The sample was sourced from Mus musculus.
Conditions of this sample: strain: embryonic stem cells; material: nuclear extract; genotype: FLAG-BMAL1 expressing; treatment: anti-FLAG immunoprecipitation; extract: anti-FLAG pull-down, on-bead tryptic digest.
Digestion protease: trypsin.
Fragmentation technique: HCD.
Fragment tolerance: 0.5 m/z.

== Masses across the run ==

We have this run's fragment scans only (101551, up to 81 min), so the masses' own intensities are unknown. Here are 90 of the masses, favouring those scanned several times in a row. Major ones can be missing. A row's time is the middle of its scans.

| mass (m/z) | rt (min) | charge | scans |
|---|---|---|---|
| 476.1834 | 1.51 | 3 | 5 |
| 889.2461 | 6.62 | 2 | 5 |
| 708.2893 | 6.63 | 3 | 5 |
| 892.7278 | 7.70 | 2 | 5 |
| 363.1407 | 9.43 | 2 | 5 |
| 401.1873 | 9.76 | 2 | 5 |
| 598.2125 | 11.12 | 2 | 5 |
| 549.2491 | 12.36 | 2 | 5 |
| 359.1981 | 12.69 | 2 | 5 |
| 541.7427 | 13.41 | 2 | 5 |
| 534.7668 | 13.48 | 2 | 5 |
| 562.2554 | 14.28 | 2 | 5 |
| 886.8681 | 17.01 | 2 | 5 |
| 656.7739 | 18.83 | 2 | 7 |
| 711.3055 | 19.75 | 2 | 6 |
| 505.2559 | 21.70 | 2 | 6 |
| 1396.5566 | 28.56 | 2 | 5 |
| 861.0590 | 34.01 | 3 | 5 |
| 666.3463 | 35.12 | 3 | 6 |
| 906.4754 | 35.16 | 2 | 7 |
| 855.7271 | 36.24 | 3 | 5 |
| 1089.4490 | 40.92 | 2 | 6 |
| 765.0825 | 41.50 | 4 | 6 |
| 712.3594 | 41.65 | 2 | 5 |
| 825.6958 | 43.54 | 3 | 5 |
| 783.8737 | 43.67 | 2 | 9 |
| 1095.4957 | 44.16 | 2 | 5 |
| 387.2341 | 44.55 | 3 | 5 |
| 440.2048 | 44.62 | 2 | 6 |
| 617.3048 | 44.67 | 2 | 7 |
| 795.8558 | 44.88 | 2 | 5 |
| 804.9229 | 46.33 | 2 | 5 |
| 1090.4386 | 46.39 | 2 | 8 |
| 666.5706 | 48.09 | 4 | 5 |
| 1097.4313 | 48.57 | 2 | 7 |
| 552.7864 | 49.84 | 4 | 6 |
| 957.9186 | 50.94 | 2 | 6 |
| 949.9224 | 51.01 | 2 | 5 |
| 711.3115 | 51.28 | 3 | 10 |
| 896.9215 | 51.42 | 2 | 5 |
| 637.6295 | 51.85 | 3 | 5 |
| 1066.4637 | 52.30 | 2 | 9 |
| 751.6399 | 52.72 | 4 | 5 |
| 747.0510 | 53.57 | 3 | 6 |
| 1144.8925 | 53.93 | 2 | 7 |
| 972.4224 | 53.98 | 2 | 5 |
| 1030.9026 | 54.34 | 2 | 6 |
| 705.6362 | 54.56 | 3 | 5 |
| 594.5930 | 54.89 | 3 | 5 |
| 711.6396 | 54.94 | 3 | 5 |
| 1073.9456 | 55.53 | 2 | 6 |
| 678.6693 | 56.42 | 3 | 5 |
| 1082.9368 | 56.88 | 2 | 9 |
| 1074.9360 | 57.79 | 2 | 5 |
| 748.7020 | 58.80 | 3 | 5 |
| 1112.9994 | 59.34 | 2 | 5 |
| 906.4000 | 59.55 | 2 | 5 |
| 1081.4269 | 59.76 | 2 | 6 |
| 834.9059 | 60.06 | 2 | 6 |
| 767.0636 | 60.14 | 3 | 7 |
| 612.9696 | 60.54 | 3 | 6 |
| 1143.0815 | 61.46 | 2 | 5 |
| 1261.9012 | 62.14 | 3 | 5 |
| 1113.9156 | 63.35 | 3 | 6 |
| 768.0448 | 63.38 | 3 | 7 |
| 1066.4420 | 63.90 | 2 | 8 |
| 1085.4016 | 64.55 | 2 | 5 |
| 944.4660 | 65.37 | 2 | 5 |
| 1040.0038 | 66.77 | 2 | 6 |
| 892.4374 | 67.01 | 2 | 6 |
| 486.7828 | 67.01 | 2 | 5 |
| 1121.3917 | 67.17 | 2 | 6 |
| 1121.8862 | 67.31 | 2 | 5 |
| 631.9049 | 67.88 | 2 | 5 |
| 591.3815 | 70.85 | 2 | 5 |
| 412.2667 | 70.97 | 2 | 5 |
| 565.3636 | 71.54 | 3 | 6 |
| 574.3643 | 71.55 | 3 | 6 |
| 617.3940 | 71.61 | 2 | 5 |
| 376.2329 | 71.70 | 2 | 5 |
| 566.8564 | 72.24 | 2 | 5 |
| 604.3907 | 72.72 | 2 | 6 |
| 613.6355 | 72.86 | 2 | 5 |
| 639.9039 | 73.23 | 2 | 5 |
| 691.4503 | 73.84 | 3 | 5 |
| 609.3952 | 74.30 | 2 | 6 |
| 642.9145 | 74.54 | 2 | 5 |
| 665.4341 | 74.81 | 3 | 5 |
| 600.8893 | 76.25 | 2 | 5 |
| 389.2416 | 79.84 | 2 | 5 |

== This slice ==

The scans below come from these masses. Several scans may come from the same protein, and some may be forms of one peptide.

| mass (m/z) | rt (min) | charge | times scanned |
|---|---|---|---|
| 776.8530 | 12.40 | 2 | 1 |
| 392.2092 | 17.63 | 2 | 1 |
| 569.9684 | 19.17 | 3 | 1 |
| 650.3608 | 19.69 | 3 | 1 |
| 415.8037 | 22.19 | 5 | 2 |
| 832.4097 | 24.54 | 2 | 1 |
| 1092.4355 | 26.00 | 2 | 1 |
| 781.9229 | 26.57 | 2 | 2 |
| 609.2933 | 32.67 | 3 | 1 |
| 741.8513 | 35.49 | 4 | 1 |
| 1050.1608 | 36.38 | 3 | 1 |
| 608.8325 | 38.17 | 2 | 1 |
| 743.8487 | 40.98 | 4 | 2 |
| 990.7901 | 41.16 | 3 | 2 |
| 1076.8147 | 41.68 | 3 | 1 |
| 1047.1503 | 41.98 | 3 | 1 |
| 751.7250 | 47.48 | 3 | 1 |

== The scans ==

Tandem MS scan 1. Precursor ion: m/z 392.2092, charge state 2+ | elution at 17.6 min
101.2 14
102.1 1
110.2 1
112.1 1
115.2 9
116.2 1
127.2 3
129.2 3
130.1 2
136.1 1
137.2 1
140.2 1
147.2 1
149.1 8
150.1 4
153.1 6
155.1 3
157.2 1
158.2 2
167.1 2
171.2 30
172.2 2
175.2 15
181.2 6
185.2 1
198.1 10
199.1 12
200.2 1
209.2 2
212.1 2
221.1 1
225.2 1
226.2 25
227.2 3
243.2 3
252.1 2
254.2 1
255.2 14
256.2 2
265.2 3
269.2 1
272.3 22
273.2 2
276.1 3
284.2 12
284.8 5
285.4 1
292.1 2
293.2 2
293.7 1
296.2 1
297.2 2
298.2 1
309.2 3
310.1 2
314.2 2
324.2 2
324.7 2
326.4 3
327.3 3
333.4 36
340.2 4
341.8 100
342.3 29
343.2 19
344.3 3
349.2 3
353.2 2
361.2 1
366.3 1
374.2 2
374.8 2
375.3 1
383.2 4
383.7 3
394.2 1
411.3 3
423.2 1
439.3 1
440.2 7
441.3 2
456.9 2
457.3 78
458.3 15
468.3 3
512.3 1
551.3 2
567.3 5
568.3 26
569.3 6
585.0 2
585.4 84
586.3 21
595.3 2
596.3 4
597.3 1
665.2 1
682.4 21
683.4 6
Match: TPQNAPR (secure)
Fragment annotation:
175.2	y1
272.3	y2
343.2	y3
457.3	y4
585.4	y5
293.2	y5^2+
682.4	y6
341.8	y6^2+
199.1	b2
327.3	b3
441.3	b4
158.2	y1-NH3
255.2	y2-NH3
440.2	y4-NH3
567.3	y5-H2O
568.3	y5-NH3
181.2	b2-H2O
309.2	b3-H2O
171.2	a2
458.3	y4 isotope
569.3	y5-NH3 isotope
586.3	y5 isotope
683.4	y6 isotope

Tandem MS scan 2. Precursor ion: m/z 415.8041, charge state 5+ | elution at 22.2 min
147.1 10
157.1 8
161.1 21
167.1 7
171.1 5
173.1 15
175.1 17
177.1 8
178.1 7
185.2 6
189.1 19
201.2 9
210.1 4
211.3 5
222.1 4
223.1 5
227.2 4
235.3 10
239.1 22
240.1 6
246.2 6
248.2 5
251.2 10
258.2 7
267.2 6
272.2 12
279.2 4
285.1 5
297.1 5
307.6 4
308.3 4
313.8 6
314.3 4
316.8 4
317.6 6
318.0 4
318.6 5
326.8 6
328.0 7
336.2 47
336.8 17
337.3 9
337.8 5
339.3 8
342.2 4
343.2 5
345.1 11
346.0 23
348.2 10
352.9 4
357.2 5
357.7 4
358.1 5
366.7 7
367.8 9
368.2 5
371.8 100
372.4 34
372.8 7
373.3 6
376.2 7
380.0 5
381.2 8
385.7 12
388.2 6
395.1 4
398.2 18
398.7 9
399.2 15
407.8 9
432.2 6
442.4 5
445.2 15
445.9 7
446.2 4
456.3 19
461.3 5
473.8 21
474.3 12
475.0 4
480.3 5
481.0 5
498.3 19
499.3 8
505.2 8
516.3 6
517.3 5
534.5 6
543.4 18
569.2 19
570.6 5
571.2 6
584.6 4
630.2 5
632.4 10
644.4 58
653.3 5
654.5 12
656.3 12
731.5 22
Match: THHEMKDYSGFAGVSRPR (secure)
Fragment annotation:
175.1	y1
272.2	y2
336.2	y6^2+
371.8	y7^2+
473.8	y9^2+
656.3	y12^2+
239.1	b2
376.2	b3
505.2	b4
731.5	b13^2+
498.3	y4-NH3
348.2	a3
499.3	y4-NH3 isotope

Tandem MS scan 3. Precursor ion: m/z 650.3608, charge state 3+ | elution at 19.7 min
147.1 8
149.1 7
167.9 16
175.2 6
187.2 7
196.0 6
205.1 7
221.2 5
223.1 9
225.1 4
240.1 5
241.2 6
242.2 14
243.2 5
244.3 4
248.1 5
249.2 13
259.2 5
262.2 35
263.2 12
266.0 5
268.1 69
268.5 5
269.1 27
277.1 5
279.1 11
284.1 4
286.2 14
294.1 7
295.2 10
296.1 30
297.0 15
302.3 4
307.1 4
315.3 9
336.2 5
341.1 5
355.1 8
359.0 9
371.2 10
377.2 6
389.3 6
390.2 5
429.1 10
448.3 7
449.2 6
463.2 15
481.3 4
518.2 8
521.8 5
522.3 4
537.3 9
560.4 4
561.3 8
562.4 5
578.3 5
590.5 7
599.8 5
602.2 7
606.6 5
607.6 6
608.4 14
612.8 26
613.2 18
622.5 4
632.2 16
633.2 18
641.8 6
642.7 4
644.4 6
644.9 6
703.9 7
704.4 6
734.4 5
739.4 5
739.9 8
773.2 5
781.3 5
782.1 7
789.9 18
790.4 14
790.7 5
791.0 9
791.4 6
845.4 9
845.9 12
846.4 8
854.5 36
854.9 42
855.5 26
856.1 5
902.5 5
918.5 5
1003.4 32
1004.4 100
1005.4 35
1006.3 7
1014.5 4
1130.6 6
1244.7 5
Match: LKETAYIVERPSTAKDK (secure)
Fragment annotation:
147.1	y1
262.2	y2
902.5	y8
1130.6	y10
622.5	y11^2+
703.9	y12^2+
739.9	y13^2+
789.9	y14^2+
854.9	y15^2+
612.8	y16^3+
242.2	b2
371.2	b3
632.2	y6-NH3
845.4	y15-H2O^2+
225.1	b2-NH3

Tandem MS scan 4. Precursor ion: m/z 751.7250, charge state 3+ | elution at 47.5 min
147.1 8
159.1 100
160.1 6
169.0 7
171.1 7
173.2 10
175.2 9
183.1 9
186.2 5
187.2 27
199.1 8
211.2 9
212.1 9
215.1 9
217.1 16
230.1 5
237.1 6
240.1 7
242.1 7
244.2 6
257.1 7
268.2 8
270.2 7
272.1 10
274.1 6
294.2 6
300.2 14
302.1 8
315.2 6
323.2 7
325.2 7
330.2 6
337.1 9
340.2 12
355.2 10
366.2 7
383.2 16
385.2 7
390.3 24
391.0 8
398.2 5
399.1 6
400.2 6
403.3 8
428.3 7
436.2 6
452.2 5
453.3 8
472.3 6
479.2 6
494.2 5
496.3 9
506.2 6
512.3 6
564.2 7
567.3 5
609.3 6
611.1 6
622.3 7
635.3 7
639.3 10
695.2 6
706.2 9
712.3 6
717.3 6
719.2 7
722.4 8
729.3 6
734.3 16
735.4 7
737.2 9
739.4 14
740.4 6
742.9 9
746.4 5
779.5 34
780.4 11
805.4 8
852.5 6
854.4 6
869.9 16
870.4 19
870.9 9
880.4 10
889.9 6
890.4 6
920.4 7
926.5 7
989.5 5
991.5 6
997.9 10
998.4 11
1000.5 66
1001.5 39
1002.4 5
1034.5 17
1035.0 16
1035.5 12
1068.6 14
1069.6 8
Match: AAQ(deam)QLRAEKASYAEQLSM(ox)LK (uncertain)
Fragment annotation:
147.1	y1
272.1	b3
1068.6	b10
390.3	y3-NH3
383.2	b4-NH3
496.3	b5-NH3
997.9	b18^2+ or b9
1069.6	b10 isotope

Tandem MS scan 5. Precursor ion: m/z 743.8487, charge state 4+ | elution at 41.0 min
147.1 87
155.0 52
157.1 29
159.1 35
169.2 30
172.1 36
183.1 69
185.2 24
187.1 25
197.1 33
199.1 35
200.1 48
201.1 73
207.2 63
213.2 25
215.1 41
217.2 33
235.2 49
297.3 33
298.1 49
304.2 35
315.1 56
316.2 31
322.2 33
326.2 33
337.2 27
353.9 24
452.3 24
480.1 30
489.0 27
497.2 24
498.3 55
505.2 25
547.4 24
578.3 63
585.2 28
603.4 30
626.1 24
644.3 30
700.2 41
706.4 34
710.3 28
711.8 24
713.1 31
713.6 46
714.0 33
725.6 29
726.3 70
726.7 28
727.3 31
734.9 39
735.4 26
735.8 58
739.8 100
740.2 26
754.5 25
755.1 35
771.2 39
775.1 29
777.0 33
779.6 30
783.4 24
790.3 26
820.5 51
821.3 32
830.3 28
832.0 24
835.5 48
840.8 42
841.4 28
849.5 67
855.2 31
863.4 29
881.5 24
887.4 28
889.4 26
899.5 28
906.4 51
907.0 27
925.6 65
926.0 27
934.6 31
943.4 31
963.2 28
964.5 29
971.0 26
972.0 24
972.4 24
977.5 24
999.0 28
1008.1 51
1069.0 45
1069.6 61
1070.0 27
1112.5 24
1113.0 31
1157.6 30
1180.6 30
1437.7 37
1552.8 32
Match: QADLSFSSPVEMKN(deam)EKSEEEQSSASVK (probable)
Fragment annotation:
147.1	y1
578.3	y6
706.4	y7
353.9	y7^2+
835.5	y8
964.5	y9
547.4	y10^2+
1180.6	y11
1437.7	y13
480.1	y13^3+
1552.8	y14
777.0	y14^2+
840.8	y15^2+
906.4	y16^2+
971.0	y17^2+
1069.0	y19^2+
1113.0	y20^2+
771.2	y21^3+
200.1	b2
315.1	b3
1069.6	b19^2+
832.0	y15-H2O^2+
497.2	b5-H2O
498.3	b5-NH3
644.3	b6-H2O
172.1	a2

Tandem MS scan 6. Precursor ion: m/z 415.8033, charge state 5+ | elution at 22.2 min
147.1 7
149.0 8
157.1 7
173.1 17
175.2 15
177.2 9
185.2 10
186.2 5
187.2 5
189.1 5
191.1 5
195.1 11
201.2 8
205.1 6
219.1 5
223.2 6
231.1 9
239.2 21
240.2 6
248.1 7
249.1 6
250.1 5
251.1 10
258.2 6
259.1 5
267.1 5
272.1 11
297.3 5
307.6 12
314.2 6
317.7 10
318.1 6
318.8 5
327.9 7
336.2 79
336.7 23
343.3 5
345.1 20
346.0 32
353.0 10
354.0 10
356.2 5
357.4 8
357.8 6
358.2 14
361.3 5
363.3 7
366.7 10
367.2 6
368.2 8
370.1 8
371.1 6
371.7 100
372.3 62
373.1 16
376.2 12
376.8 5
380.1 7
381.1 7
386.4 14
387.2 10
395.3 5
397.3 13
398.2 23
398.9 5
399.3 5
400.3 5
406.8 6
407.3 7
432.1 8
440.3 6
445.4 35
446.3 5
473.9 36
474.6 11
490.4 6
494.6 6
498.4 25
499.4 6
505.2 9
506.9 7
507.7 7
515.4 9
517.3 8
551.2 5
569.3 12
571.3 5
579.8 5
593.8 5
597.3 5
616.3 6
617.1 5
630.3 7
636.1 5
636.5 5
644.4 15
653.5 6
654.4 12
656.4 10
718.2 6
Same precursor as scan 2 and at about the same time. The peaks in common include scan 2's b2, b3, b4, y1, y2, y6^2+, y9^2+ and y12^2+.
Match: THHEMKDYSGFAGVSRPR (secure)
Fragment annotation:
175.2	y1
272.1	y2
515.4	y4
336.2	y6^2+
473.9	y9^2+
517.3	y10^2+
656.4	y12^2+
239.2	b2
376.2	b3
505.2	b4
498.4	y4-NH3
654.4	y6-NH3
358.2	b3-H2O
445.4	b11^3+ or y8^2+
499.4	y4-NH3 isotope

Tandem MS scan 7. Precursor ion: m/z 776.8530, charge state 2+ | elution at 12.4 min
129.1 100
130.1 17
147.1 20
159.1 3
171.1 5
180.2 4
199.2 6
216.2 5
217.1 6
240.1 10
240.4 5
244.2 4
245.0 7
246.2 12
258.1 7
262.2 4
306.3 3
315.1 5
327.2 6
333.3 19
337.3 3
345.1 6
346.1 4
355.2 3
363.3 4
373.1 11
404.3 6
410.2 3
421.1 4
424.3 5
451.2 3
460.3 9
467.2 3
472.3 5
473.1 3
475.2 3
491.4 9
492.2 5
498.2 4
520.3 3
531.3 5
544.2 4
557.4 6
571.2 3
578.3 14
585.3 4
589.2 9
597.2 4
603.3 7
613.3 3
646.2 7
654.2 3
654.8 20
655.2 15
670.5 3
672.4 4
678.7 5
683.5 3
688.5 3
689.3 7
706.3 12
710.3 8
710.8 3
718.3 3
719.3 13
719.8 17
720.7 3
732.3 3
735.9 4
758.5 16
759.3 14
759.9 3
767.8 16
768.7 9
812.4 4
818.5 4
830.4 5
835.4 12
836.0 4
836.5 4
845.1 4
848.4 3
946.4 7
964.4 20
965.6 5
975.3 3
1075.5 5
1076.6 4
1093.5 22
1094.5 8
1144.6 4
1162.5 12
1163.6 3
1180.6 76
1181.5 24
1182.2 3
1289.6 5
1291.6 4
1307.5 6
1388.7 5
Against scan 5, this peptide measures about 1419.67 Da lighter. Recurring here: scan 5's y1, y6, y7, y8, y9 and y11.
Match: N(deam)EKSEEEQSSASVK (secure)
Fragment annotation:
147.1	y1
246.2	y2
333.3	y3
404.3	y4
491.4	y5
578.3	y6
706.3	y7
835.4	y8
964.4	y9
1093.5	y10
1180.6	y11
654.8	y12^2+
719.8	y13^2+
245.0	b2
373.1	b3
460.3	b4
589.2	b5
718.3	b6
975.3	b8
1307.5	b12
129.1	y1-H2O
689.3	y7-NH3
818.5	y8-NH3
946.4	y9-H2O
1075.5	y10-H2O
1162.5	y11-H2O
1291.6	y12-NH3
710.3	y13-H2O^2+
355.2	b3-H2O
571.2	b5-H2O
1289.6	b12-H2O
217.1	a2
345.1	a3
767.8	precursor-H2O^2+
965.6	y9 isotope
1076.6	y10-H2O isotope
1094.5	y10 isotope
1181.5	y11 isotope

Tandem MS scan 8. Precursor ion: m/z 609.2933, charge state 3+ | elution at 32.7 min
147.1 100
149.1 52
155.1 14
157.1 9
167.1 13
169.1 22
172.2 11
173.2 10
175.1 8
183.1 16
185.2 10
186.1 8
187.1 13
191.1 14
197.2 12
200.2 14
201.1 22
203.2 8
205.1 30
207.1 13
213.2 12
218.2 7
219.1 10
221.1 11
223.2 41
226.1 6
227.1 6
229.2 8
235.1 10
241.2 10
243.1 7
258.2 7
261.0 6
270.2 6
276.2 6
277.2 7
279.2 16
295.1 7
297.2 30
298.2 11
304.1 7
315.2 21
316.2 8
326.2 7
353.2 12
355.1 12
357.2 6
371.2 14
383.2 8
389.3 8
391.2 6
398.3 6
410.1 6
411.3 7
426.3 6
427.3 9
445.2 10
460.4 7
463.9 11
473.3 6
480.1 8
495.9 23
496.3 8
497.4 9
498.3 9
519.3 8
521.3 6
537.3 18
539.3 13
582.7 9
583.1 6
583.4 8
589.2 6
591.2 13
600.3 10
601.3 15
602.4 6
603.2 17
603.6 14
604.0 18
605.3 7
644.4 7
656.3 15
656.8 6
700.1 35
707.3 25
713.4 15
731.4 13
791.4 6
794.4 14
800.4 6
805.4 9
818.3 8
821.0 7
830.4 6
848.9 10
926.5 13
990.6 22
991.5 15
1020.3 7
Compared with scan 5, the neutral mass is about 1146.51 Da lighter. Shared peaks include that scan's b2, b3 and y1. Shifted by that mass, divided by the ion's charge: that scan's y19^2+ to 495.9 (y8^2+ here), y20^2+ to 539.3 (y9^2+ here).
Match: QADLSFSSPVEM(ox)KNEK (secure)
Fragment annotation:
147.1	y1
276.2	y2
794.4	y6
990.6	y8
495.9	y8^2+
539.3	y9^2+
583.1	y10^2+
656.3	y11^2+
700.1	y12^2+
200.2	b2
315.2	b3
183.1	b2-NH3
297.2	b3-H2O
411.3	b4-NH3
497.4	b5-H2O
644.4	b6-H2O
731.4	b7-H2O
172.2	a2
603.6	precursor-H2O^3+
991.5	y8 isotope

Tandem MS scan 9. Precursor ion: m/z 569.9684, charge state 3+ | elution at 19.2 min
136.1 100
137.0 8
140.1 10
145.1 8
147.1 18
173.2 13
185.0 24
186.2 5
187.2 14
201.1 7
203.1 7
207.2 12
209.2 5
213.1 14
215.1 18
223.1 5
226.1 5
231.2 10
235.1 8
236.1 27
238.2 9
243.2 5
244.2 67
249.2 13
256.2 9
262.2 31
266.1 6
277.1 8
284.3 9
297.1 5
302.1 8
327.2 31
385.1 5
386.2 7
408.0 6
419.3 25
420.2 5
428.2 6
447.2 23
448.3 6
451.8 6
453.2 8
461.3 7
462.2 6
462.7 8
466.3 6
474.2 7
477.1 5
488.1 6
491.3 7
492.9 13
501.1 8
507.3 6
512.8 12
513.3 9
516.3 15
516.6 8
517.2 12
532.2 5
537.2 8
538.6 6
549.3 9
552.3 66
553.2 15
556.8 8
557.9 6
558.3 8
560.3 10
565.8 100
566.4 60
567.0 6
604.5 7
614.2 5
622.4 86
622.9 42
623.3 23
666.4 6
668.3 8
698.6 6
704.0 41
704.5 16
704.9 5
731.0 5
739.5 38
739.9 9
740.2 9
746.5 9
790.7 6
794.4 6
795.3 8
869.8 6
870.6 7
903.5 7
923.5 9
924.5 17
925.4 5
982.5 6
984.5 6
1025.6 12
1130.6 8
Against scan 3, this peptide measures about 241.18 Da lighter. Shared peaks include scan 3's y1, y2, y10, y11^2+, y12^2+ and y13^2+.
Match: ETAYIVERPSTAKDK (secure)
Fragment annotation:
147.1	y1
262.2	y2
461.3	y4
746.5	y7
451.8	y8^2+
516.3	y9^2+
1130.6	y10
565.8	y10^2+
622.4	y11^2+
704.0	y12^2+
739.5	y13^2+
302.1	b3
213.1	b2-H2O
284.3	b3-H2O
447.2	b4-H2O
560.3	b5-H2O
203.1	a2
231.2	b2 or y4^2+
136.1	Imm-Y
448.3	b4-H2O isotope

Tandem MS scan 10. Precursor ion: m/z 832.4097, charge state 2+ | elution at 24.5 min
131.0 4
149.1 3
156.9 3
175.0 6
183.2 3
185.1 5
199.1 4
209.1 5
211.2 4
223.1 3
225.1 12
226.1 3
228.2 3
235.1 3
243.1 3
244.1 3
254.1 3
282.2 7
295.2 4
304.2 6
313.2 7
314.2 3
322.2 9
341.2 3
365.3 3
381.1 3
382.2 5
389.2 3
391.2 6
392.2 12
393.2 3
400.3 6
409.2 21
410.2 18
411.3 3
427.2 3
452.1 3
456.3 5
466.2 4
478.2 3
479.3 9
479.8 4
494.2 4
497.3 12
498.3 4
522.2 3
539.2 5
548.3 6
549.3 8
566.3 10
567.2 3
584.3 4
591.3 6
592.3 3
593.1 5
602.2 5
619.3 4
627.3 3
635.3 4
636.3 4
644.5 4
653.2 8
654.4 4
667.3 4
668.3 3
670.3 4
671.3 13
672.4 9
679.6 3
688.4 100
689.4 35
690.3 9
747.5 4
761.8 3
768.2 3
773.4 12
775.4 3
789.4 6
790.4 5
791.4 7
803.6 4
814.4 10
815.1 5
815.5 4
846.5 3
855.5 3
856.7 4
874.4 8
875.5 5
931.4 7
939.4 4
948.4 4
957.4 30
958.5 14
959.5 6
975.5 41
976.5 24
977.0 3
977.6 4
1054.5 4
Match: SPHSPSPIATPPSQSSS (probable)
Fragment annotation:
592.3	y6
689.4	y7
185.1	b2
322.2	b3
409.2	b4
690.3	b7
874.4	b9
975.5	b10
671.3	y7-H2O
773.4	y8-NH3
304.2	b3-H2O
392.2	b4-NH3
957.4	b10-H2O or y10-NH3
393.2	b4-NH3 isotope
875.5	b9 isotope
976.5	b10 isotope

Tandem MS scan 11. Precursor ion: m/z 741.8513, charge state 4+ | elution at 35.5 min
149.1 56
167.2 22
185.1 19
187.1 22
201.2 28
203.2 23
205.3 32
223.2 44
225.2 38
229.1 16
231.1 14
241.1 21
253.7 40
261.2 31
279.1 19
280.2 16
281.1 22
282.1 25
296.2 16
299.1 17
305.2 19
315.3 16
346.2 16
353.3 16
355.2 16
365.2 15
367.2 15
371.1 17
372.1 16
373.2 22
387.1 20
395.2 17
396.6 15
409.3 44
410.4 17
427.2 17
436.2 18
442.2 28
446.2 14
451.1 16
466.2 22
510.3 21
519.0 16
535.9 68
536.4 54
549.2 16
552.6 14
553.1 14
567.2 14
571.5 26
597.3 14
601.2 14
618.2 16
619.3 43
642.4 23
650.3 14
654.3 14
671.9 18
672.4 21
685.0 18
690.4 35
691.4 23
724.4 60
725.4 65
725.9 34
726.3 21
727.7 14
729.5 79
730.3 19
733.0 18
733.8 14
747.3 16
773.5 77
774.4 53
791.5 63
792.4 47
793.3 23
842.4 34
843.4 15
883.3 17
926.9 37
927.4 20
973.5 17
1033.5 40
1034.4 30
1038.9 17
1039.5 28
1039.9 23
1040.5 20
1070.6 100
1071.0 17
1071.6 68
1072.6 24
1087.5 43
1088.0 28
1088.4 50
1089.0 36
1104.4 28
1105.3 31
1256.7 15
Match: HSPSPIATPPSQSSSC(cam)SDAPMLSTVHSAK (secure)
Fragment annotation:
305.2	y3
442.2	y4
642.4	y6
729.5	y7
842.4	y8
973.5	y9
1070.6	y10
535.9	y10^2+
571.5	y11^2+
1256.7	y12
1087.5	y21^2+
725.4	y21^3+
225.2	b2
409.3	b4
205.3	b4^2+
253.7	b5^2+
619.3	b6
690.4	b7
791.5	b8
201.2	y2-NH3
773.5	b8-H2O
672.4	b7-H2O or y13^2+
410.4	b4 isotope
730.3	y7 isotope
843.4	y8 isotope

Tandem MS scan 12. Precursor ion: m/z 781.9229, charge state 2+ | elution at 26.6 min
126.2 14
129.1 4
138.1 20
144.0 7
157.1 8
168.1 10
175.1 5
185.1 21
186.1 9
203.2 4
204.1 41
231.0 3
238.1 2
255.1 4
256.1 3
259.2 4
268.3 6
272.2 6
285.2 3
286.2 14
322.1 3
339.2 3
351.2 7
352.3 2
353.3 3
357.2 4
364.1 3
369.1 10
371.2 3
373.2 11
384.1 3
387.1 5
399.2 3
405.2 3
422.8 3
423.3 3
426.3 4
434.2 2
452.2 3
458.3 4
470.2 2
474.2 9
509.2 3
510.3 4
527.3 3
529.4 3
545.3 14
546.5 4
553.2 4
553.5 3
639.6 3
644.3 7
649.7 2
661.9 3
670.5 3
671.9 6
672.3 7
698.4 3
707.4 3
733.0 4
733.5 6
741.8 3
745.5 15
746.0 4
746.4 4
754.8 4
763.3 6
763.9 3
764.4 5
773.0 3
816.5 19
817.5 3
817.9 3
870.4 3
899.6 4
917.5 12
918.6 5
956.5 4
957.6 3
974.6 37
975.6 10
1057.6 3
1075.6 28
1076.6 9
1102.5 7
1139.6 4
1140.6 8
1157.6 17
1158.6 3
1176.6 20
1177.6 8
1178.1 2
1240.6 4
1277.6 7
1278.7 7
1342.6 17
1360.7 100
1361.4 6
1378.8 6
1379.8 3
Match: IATTTTGTATVATTPR (secure)
Fragment annotation:
175.1	y1
272.2	y2
373.2	y3
474.2	y4
545.3	y5
644.3	y6
745.5	y7
816.5	y8
917.5	y9
974.6	y10
1075.6	y11
1176.6	y12
1277.6	y13
185.1	b2
286.2	b3
387.1	b4
255.1	y2-NH3
527.3	y5-H2O
956.5	y10-H2O
1057.6	y11-H2O
168.1	b2-NH3
268.3	b3-H2O
369.1	b4-H2O
470.2	b5-H2O
157.1	a2 or y1-H2O
1360.7	a15 or y14-H2O
773.0	precursor-H2O^2+
546.5	y5 isotope
817.5	y8 isotope
918.6	y9 isotope
975.6	y10 isotope
1076.6	y11 isotope
1177.6	y12 isotope
1278.7	y13 isotope

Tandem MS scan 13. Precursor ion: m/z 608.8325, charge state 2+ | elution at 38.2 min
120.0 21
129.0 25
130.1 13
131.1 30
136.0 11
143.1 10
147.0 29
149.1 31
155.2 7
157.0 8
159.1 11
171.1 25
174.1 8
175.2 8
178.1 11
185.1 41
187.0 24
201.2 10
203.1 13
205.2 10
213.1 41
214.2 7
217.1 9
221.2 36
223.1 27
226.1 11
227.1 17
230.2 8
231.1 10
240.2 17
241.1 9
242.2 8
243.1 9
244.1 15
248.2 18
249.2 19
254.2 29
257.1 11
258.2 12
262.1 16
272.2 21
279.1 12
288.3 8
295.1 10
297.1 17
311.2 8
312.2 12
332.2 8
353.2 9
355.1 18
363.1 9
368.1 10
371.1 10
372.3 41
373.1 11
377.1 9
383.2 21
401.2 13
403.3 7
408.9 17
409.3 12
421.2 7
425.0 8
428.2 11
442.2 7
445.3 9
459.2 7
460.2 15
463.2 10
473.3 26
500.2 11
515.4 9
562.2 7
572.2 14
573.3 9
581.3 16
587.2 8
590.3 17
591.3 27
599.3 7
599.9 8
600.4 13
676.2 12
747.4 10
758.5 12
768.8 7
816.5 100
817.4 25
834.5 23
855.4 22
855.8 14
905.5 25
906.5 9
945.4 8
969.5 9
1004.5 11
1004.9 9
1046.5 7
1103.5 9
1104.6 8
Match: LGTEPFVTPQK (secure)
Fragment annotation:
147.0	y1
372.3	y3
473.3	y4
572.2	y5
816.5	y7
408.9	y7^2+
945.4	y8
1046.5	y9
1103.5	y10
171.1	b2
272.2	b3
401.2	b4
258.2	y2-NH3
254.2	b3-H2O
383.2	b4-H2O
143.1	a2
244.1	a3
599.9	precursor-H2O^2+
120.0	Imm-F
373.1	y3 isotope
817.4	y7 isotope

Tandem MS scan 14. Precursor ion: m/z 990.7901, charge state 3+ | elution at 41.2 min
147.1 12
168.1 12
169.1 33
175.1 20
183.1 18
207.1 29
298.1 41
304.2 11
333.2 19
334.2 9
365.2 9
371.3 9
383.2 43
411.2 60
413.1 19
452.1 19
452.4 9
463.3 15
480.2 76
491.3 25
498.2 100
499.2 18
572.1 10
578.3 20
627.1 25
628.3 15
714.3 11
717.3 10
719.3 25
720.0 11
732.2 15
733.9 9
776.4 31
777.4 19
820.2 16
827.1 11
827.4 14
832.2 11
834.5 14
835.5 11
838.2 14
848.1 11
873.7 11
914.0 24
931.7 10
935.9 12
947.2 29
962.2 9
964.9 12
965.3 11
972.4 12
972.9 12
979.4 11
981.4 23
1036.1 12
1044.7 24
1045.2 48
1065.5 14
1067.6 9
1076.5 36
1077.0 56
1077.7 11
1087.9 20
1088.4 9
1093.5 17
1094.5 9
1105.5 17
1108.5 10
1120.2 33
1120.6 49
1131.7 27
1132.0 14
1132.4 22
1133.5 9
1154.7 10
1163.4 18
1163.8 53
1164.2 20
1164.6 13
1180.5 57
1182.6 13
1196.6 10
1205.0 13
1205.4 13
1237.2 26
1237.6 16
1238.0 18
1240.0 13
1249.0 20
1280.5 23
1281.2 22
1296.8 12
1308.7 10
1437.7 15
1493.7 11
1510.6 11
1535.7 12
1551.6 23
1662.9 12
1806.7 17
Compared with scan 5, this peptide measures about 2.02 Da lighter. Recurring here: that scan's y1, y6, y11 and y13.
Match: (pyro)-QADLSFSSPVEM(ox)KNEKSEEEQSSASVK (secure)
Fragment annotation:
147.1	y1
333.2	y3
491.3	y5
578.3	y6
1093.5	y10
1180.5	y11
1308.7	y12
1437.7	y13
719.3	y13^2+
1551.6	y14
776.4	y14^2+
914.0	y16^2+
1077.0	y19^2+
1120.2	y20^2+
1163.8	y21^2+
1237.2	y22^2+
1280.5	y23^2+
183.1	b2
298.1	b3
411.2	b4
498.2	b5
1154.7	y21-H2O^2+
714.3	b7-H2O
383.2	a4
480.2	b5-H2O or y13^3+
499.2	b5 isotope
1094.5	y10 isotope

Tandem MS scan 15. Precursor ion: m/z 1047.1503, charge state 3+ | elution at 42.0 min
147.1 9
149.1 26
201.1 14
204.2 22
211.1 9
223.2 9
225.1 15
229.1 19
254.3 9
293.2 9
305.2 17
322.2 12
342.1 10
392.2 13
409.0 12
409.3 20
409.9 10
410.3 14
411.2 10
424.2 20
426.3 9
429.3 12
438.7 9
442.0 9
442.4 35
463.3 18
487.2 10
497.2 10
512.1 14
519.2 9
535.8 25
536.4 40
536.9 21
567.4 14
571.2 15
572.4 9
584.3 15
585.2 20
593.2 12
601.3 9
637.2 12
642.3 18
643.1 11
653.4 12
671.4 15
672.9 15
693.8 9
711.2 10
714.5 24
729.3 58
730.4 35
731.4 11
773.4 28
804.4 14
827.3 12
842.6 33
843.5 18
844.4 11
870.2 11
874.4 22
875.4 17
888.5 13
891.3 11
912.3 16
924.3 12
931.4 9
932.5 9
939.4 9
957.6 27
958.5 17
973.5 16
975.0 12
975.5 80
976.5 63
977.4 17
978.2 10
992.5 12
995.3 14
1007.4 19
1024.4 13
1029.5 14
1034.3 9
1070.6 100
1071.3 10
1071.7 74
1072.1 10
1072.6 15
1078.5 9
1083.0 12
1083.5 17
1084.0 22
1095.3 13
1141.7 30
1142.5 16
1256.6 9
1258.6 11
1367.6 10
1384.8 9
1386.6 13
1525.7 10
Relative to scan 11, this peptide measures about 175.05 Da heavier. The peaks in common include scan 11's y3, y4, y6, y7, y8, y9 and y10.
Match: SPHSPSPIATPPSQSSSC(triox)SDAPMLSTVHSAK (favoured)
Fragment annotation:
147.1	y1
305.2	y3
442.4	y4
642.3	y6
729.3	y7
842.6	y8
973.5	y9
1070.6	y10
1141.7	y11
1083.0	y21^2+
322.2	b3
409.3	b4
593.2	b6
874.4	b9
975.5	b10
1384.8	b14
1084.0	b22^2+
957.6	b10-H2O
1256.6	y12 or b13
730.4	y7 isotope
843.5	y8 isotope
958.5	b10-H2O isotope
976.5	b10 isotope
1142.5	y11 isotope

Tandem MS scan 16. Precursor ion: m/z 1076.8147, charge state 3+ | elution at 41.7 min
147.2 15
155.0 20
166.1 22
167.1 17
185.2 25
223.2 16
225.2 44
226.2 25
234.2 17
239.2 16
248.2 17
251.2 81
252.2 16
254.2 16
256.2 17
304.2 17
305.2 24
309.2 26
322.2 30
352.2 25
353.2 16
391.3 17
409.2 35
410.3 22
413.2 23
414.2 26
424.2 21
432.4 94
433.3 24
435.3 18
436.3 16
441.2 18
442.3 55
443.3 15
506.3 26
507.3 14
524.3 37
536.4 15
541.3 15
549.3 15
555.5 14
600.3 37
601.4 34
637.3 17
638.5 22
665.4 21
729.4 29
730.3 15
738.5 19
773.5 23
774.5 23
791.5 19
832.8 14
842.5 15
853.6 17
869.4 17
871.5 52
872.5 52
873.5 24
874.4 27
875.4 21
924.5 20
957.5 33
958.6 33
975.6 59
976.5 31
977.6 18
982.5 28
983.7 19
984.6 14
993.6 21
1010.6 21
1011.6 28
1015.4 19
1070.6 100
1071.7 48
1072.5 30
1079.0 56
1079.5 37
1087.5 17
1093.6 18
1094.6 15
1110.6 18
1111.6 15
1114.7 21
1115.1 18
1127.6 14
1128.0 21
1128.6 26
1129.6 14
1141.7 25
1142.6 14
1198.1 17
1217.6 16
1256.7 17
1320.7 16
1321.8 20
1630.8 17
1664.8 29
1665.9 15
Match: SPHSPSPIATPPSQSSSC(cam)S(ph)DAPMLSTVHSAK (outside chance) / SPHSPSPIATPPSQSSS(ph)C(cam)SDAPMLSTVHSAK (outside chance) / SPHSPSPIATPPSQSS(ph)SC(cam)SDAPMLSTVHSAK (outside chance) / SPHSPSPIATPPSQS(ph)SSC(cam)SDAPMLSTVHSAK (outside chance)
Too few site-determining ions to place the modification firmly.
Fragment annotation (first sequence):
147.2	y1
305.2	y3
442.3	y4
541.3	y5
729.4	y7
842.5	y8
1070.6	y10
1141.7	y11
1079.0	y20^2+
1127.6	y21^2+
185.2	b2
322.2	b3
409.2	b4
506.3	b5
874.4	b9
1128.6	b22^2+
424.2	y4-H2O
524.3	y5-NH3
304.2	b3-H2O
957.5	b10-H2O
975.6	b10 or b28^3+
1256.7	y12 or b13
443.3	y4 isotope
730.3	y7 isotope
1071.7	y10 isotope
1142.6	y11 isotope

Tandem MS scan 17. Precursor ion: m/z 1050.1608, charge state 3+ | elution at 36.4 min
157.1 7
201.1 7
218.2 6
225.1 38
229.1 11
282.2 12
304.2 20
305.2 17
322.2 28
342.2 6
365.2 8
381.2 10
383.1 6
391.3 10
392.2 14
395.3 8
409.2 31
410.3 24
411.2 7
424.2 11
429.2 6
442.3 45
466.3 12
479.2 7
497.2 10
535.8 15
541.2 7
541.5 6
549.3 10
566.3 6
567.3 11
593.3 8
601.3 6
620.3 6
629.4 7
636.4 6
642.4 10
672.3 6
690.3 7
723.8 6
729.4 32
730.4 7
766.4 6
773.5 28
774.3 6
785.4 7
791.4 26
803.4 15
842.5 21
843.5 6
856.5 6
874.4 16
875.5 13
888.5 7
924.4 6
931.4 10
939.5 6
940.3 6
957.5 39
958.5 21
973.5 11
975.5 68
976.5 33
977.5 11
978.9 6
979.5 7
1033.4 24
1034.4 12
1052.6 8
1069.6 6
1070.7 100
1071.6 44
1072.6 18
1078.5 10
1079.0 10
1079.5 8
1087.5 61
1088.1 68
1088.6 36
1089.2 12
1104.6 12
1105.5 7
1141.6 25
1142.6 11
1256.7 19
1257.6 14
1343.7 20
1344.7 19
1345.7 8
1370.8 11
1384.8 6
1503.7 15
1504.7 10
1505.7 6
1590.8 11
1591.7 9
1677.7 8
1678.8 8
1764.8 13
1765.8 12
Against scan 11, this peptide measures about 184.08 Da heavier. Recurring here: that scan's y4, y6, y7, y8, y9, y10, y10^2+ and y21^2+. Moved by the same mass: that scan's b2 to 409.2 (b4 here), b4 to 593.3 (b6 here), b6 to 803.4 (b8 here), b7 to 874.4 (b9 here), b8 to 975.5 (b10 here).
Match: SPHSPSPIATPPSQSSSC(cam)SDAPMLSTVHSAK (secure)
Fragment annotation:
218.2	y2
305.2	y3
442.3	y4
541.2	y5
642.4	y6
729.4	y7
365.2	y7^2+
842.5	y8
973.5	y9
1070.7	y10
535.8	y10^2+
1141.6	y11
1343.7	y13
1503.7	y14
1590.8	y15
1677.7	y16
1764.8	y17
1087.5	y21^2+
1370.8	y27^2+
322.2	b3
409.2	b4
593.3	b6
690.3	b7
803.4	b8
874.4	b9
975.5	b10
1384.8	b14
201.1	y2-NH3
424.2	y4-H2O
1052.6	y10-H2O
1078.5	y21-H2O^2+
304.2	b3-H2O
391.3	b4-H2O
785.4	b8-H2O
856.5	b9-H2O
957.5	b10-H2O
157.1	a2
381.2	a4
1256.7	y12 or b13
730.4	y7 isotope
843.5	y8 isotope
958.5	b10-H2O isotope
976.5	b10 isotope
1071.6	y10 isotope
1142.6	y11 isotope
1344.7	y13 isotope
1504.7	y14 isotope
1591.7	y15 isotope
1678.8	y16 isotope
1765.8	y17 isotope

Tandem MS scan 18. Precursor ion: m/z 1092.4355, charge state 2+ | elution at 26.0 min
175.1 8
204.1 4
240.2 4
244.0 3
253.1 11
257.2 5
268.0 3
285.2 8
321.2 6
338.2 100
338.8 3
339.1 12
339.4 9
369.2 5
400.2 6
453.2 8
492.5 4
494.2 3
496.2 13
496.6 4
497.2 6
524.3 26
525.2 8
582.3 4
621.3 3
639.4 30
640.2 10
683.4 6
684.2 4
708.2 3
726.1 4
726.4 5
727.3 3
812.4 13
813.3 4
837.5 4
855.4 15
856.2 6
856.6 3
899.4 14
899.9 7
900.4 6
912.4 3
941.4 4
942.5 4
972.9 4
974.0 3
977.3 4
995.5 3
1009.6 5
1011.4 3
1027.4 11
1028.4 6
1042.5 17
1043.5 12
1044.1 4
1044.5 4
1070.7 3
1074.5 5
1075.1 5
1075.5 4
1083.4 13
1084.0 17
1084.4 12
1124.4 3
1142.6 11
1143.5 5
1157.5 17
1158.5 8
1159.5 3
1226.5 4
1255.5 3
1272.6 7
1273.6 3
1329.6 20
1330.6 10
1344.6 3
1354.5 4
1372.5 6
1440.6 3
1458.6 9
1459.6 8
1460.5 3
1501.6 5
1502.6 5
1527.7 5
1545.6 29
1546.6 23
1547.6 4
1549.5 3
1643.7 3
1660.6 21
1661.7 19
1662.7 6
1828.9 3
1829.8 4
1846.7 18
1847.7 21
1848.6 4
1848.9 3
Match: (pyro)-QKFHDSEGDDTEETEDYR (secure)
Fragment annotation:
175.1	y1
338.2	y2
453.2	y3
582.3	y4
683.4	y5
812.4	y6
941.4	y7
1042.5	y8
1157.5	y9
1272.6	y10
1329.6	y11
1458.6	y12
1545.6	y13
1660.6	y14
899.4	y15^2+
972.9	y16^2+
240.2	b2
524.3	b4
639.4	b5
726.4	b6
855.4	b7
912.4	b8
1027.4	b9
1142.6	b10
1372.5	b12
1501.6	b13
1846.7	b16
321.2	y2-NH3
1255.5	y10-NH3
1440.6	y12-H2O
1527.7	y13-H2O
1643.7	y14-NH3
369.2	b3-H2O
621.3	b5-H2O
837.5	b7-H2O
1009.6	b9-H2O
1124.4	b10-H2O
1226.5	b11-NH3
1354.5	b12-H2O
496.2	a4
1344.6	a12
1083.4	precursor-H2O^2+
525.2	b4 isotope
813.3	y6 isotope
856.2	b7 isotope
1028.4	b9 isotope
1043.5	y8 isotope
1143.5	b10 isotope
1158.5	y9 isotope
1273.6	y10 isotope
1330.6	y11 isotope
1459.6	y12 isotope
1502.6	b13 isotope
1546.6	y13 isotope
1661.7	y14 isotope
1847.7	b16 isotope

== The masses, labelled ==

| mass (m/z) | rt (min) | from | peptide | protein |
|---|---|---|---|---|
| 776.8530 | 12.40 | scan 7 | N(deam)EKSEEEQSSASVK | Hnrnpc |
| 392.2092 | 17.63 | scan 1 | TPQNAPR | Bclaf1 |
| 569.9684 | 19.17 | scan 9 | ETAYIVERPSTAKDK | Bclaf1 |
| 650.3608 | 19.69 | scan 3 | LKETAYIVERPSTAKDK | Bclaf1 |
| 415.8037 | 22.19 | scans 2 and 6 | THHEMKDYSGFAGVSRPR | Bclaf1 |
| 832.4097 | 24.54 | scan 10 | SPHSPSPIATPPSQSSS | Bclaf1 |
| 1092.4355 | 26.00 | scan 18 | (pyro)-QKFHDSEGDDTEETEDYR | Bclaf1 |
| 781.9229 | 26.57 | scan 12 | IATTTTGTATVATTPR | Numa1 |
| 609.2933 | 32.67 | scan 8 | QADLSFSSPVEM(ox)KNEK | Hnrnpc |
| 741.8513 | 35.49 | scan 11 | HSPSPIATPPSQSSSC(cam)SDAPMLSTVHSAK | Bclaf1 |
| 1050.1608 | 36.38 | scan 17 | SPHSPSPIATPPSQSSSC(cam)SDAPMLSTVHSAK | Bclaf1 |
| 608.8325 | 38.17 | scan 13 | LGTEPFVTPQK | Cdca2 |
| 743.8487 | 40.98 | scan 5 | QADLSFSSPVEMKN(deam)EKSEEEQSSASVK | Hnrnpc |
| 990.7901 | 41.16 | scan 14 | (pyro)-QADLSFSSPVEM(ox)KNEKSEEEQSSASVK | Hnrnpc |
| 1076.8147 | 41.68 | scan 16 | SPHSPSPIATPPSQSSSC(cam)S(ph)DAPMLSTVHSAK (site uncertain) | Bclaf1 |
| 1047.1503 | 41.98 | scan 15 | SPHSPSPIATPPSQSSSC(triox)SDAPMLSTVHSAK (uncertain) | Bclaf1, if the peptide is right |
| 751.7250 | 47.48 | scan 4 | AAQ(deam)QLRAEKASYAEQLSM(ox)LK (uncertain) | Numa1, if the peptide is right |

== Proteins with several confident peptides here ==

- Scans 1, 2, 3, 6, 9, 10, 11, 16, 17 and 18: 8 peptides of Bcl-2-associated transcription factor 1 (Bclaf1, Q8K019). These scans cover residues 224-254, 305-311, 390-407, 459-475 and 778-795 of its 919 residues. Scan 15 may belong here too.
- Scans 5, 7, 8 and 14: 3 peptides of Heterogeneous nuclear ribonucleoproteins C1/C2 (Hnrnpc, Q9Z204). These scans cover residues 225-251 of its 313 residues.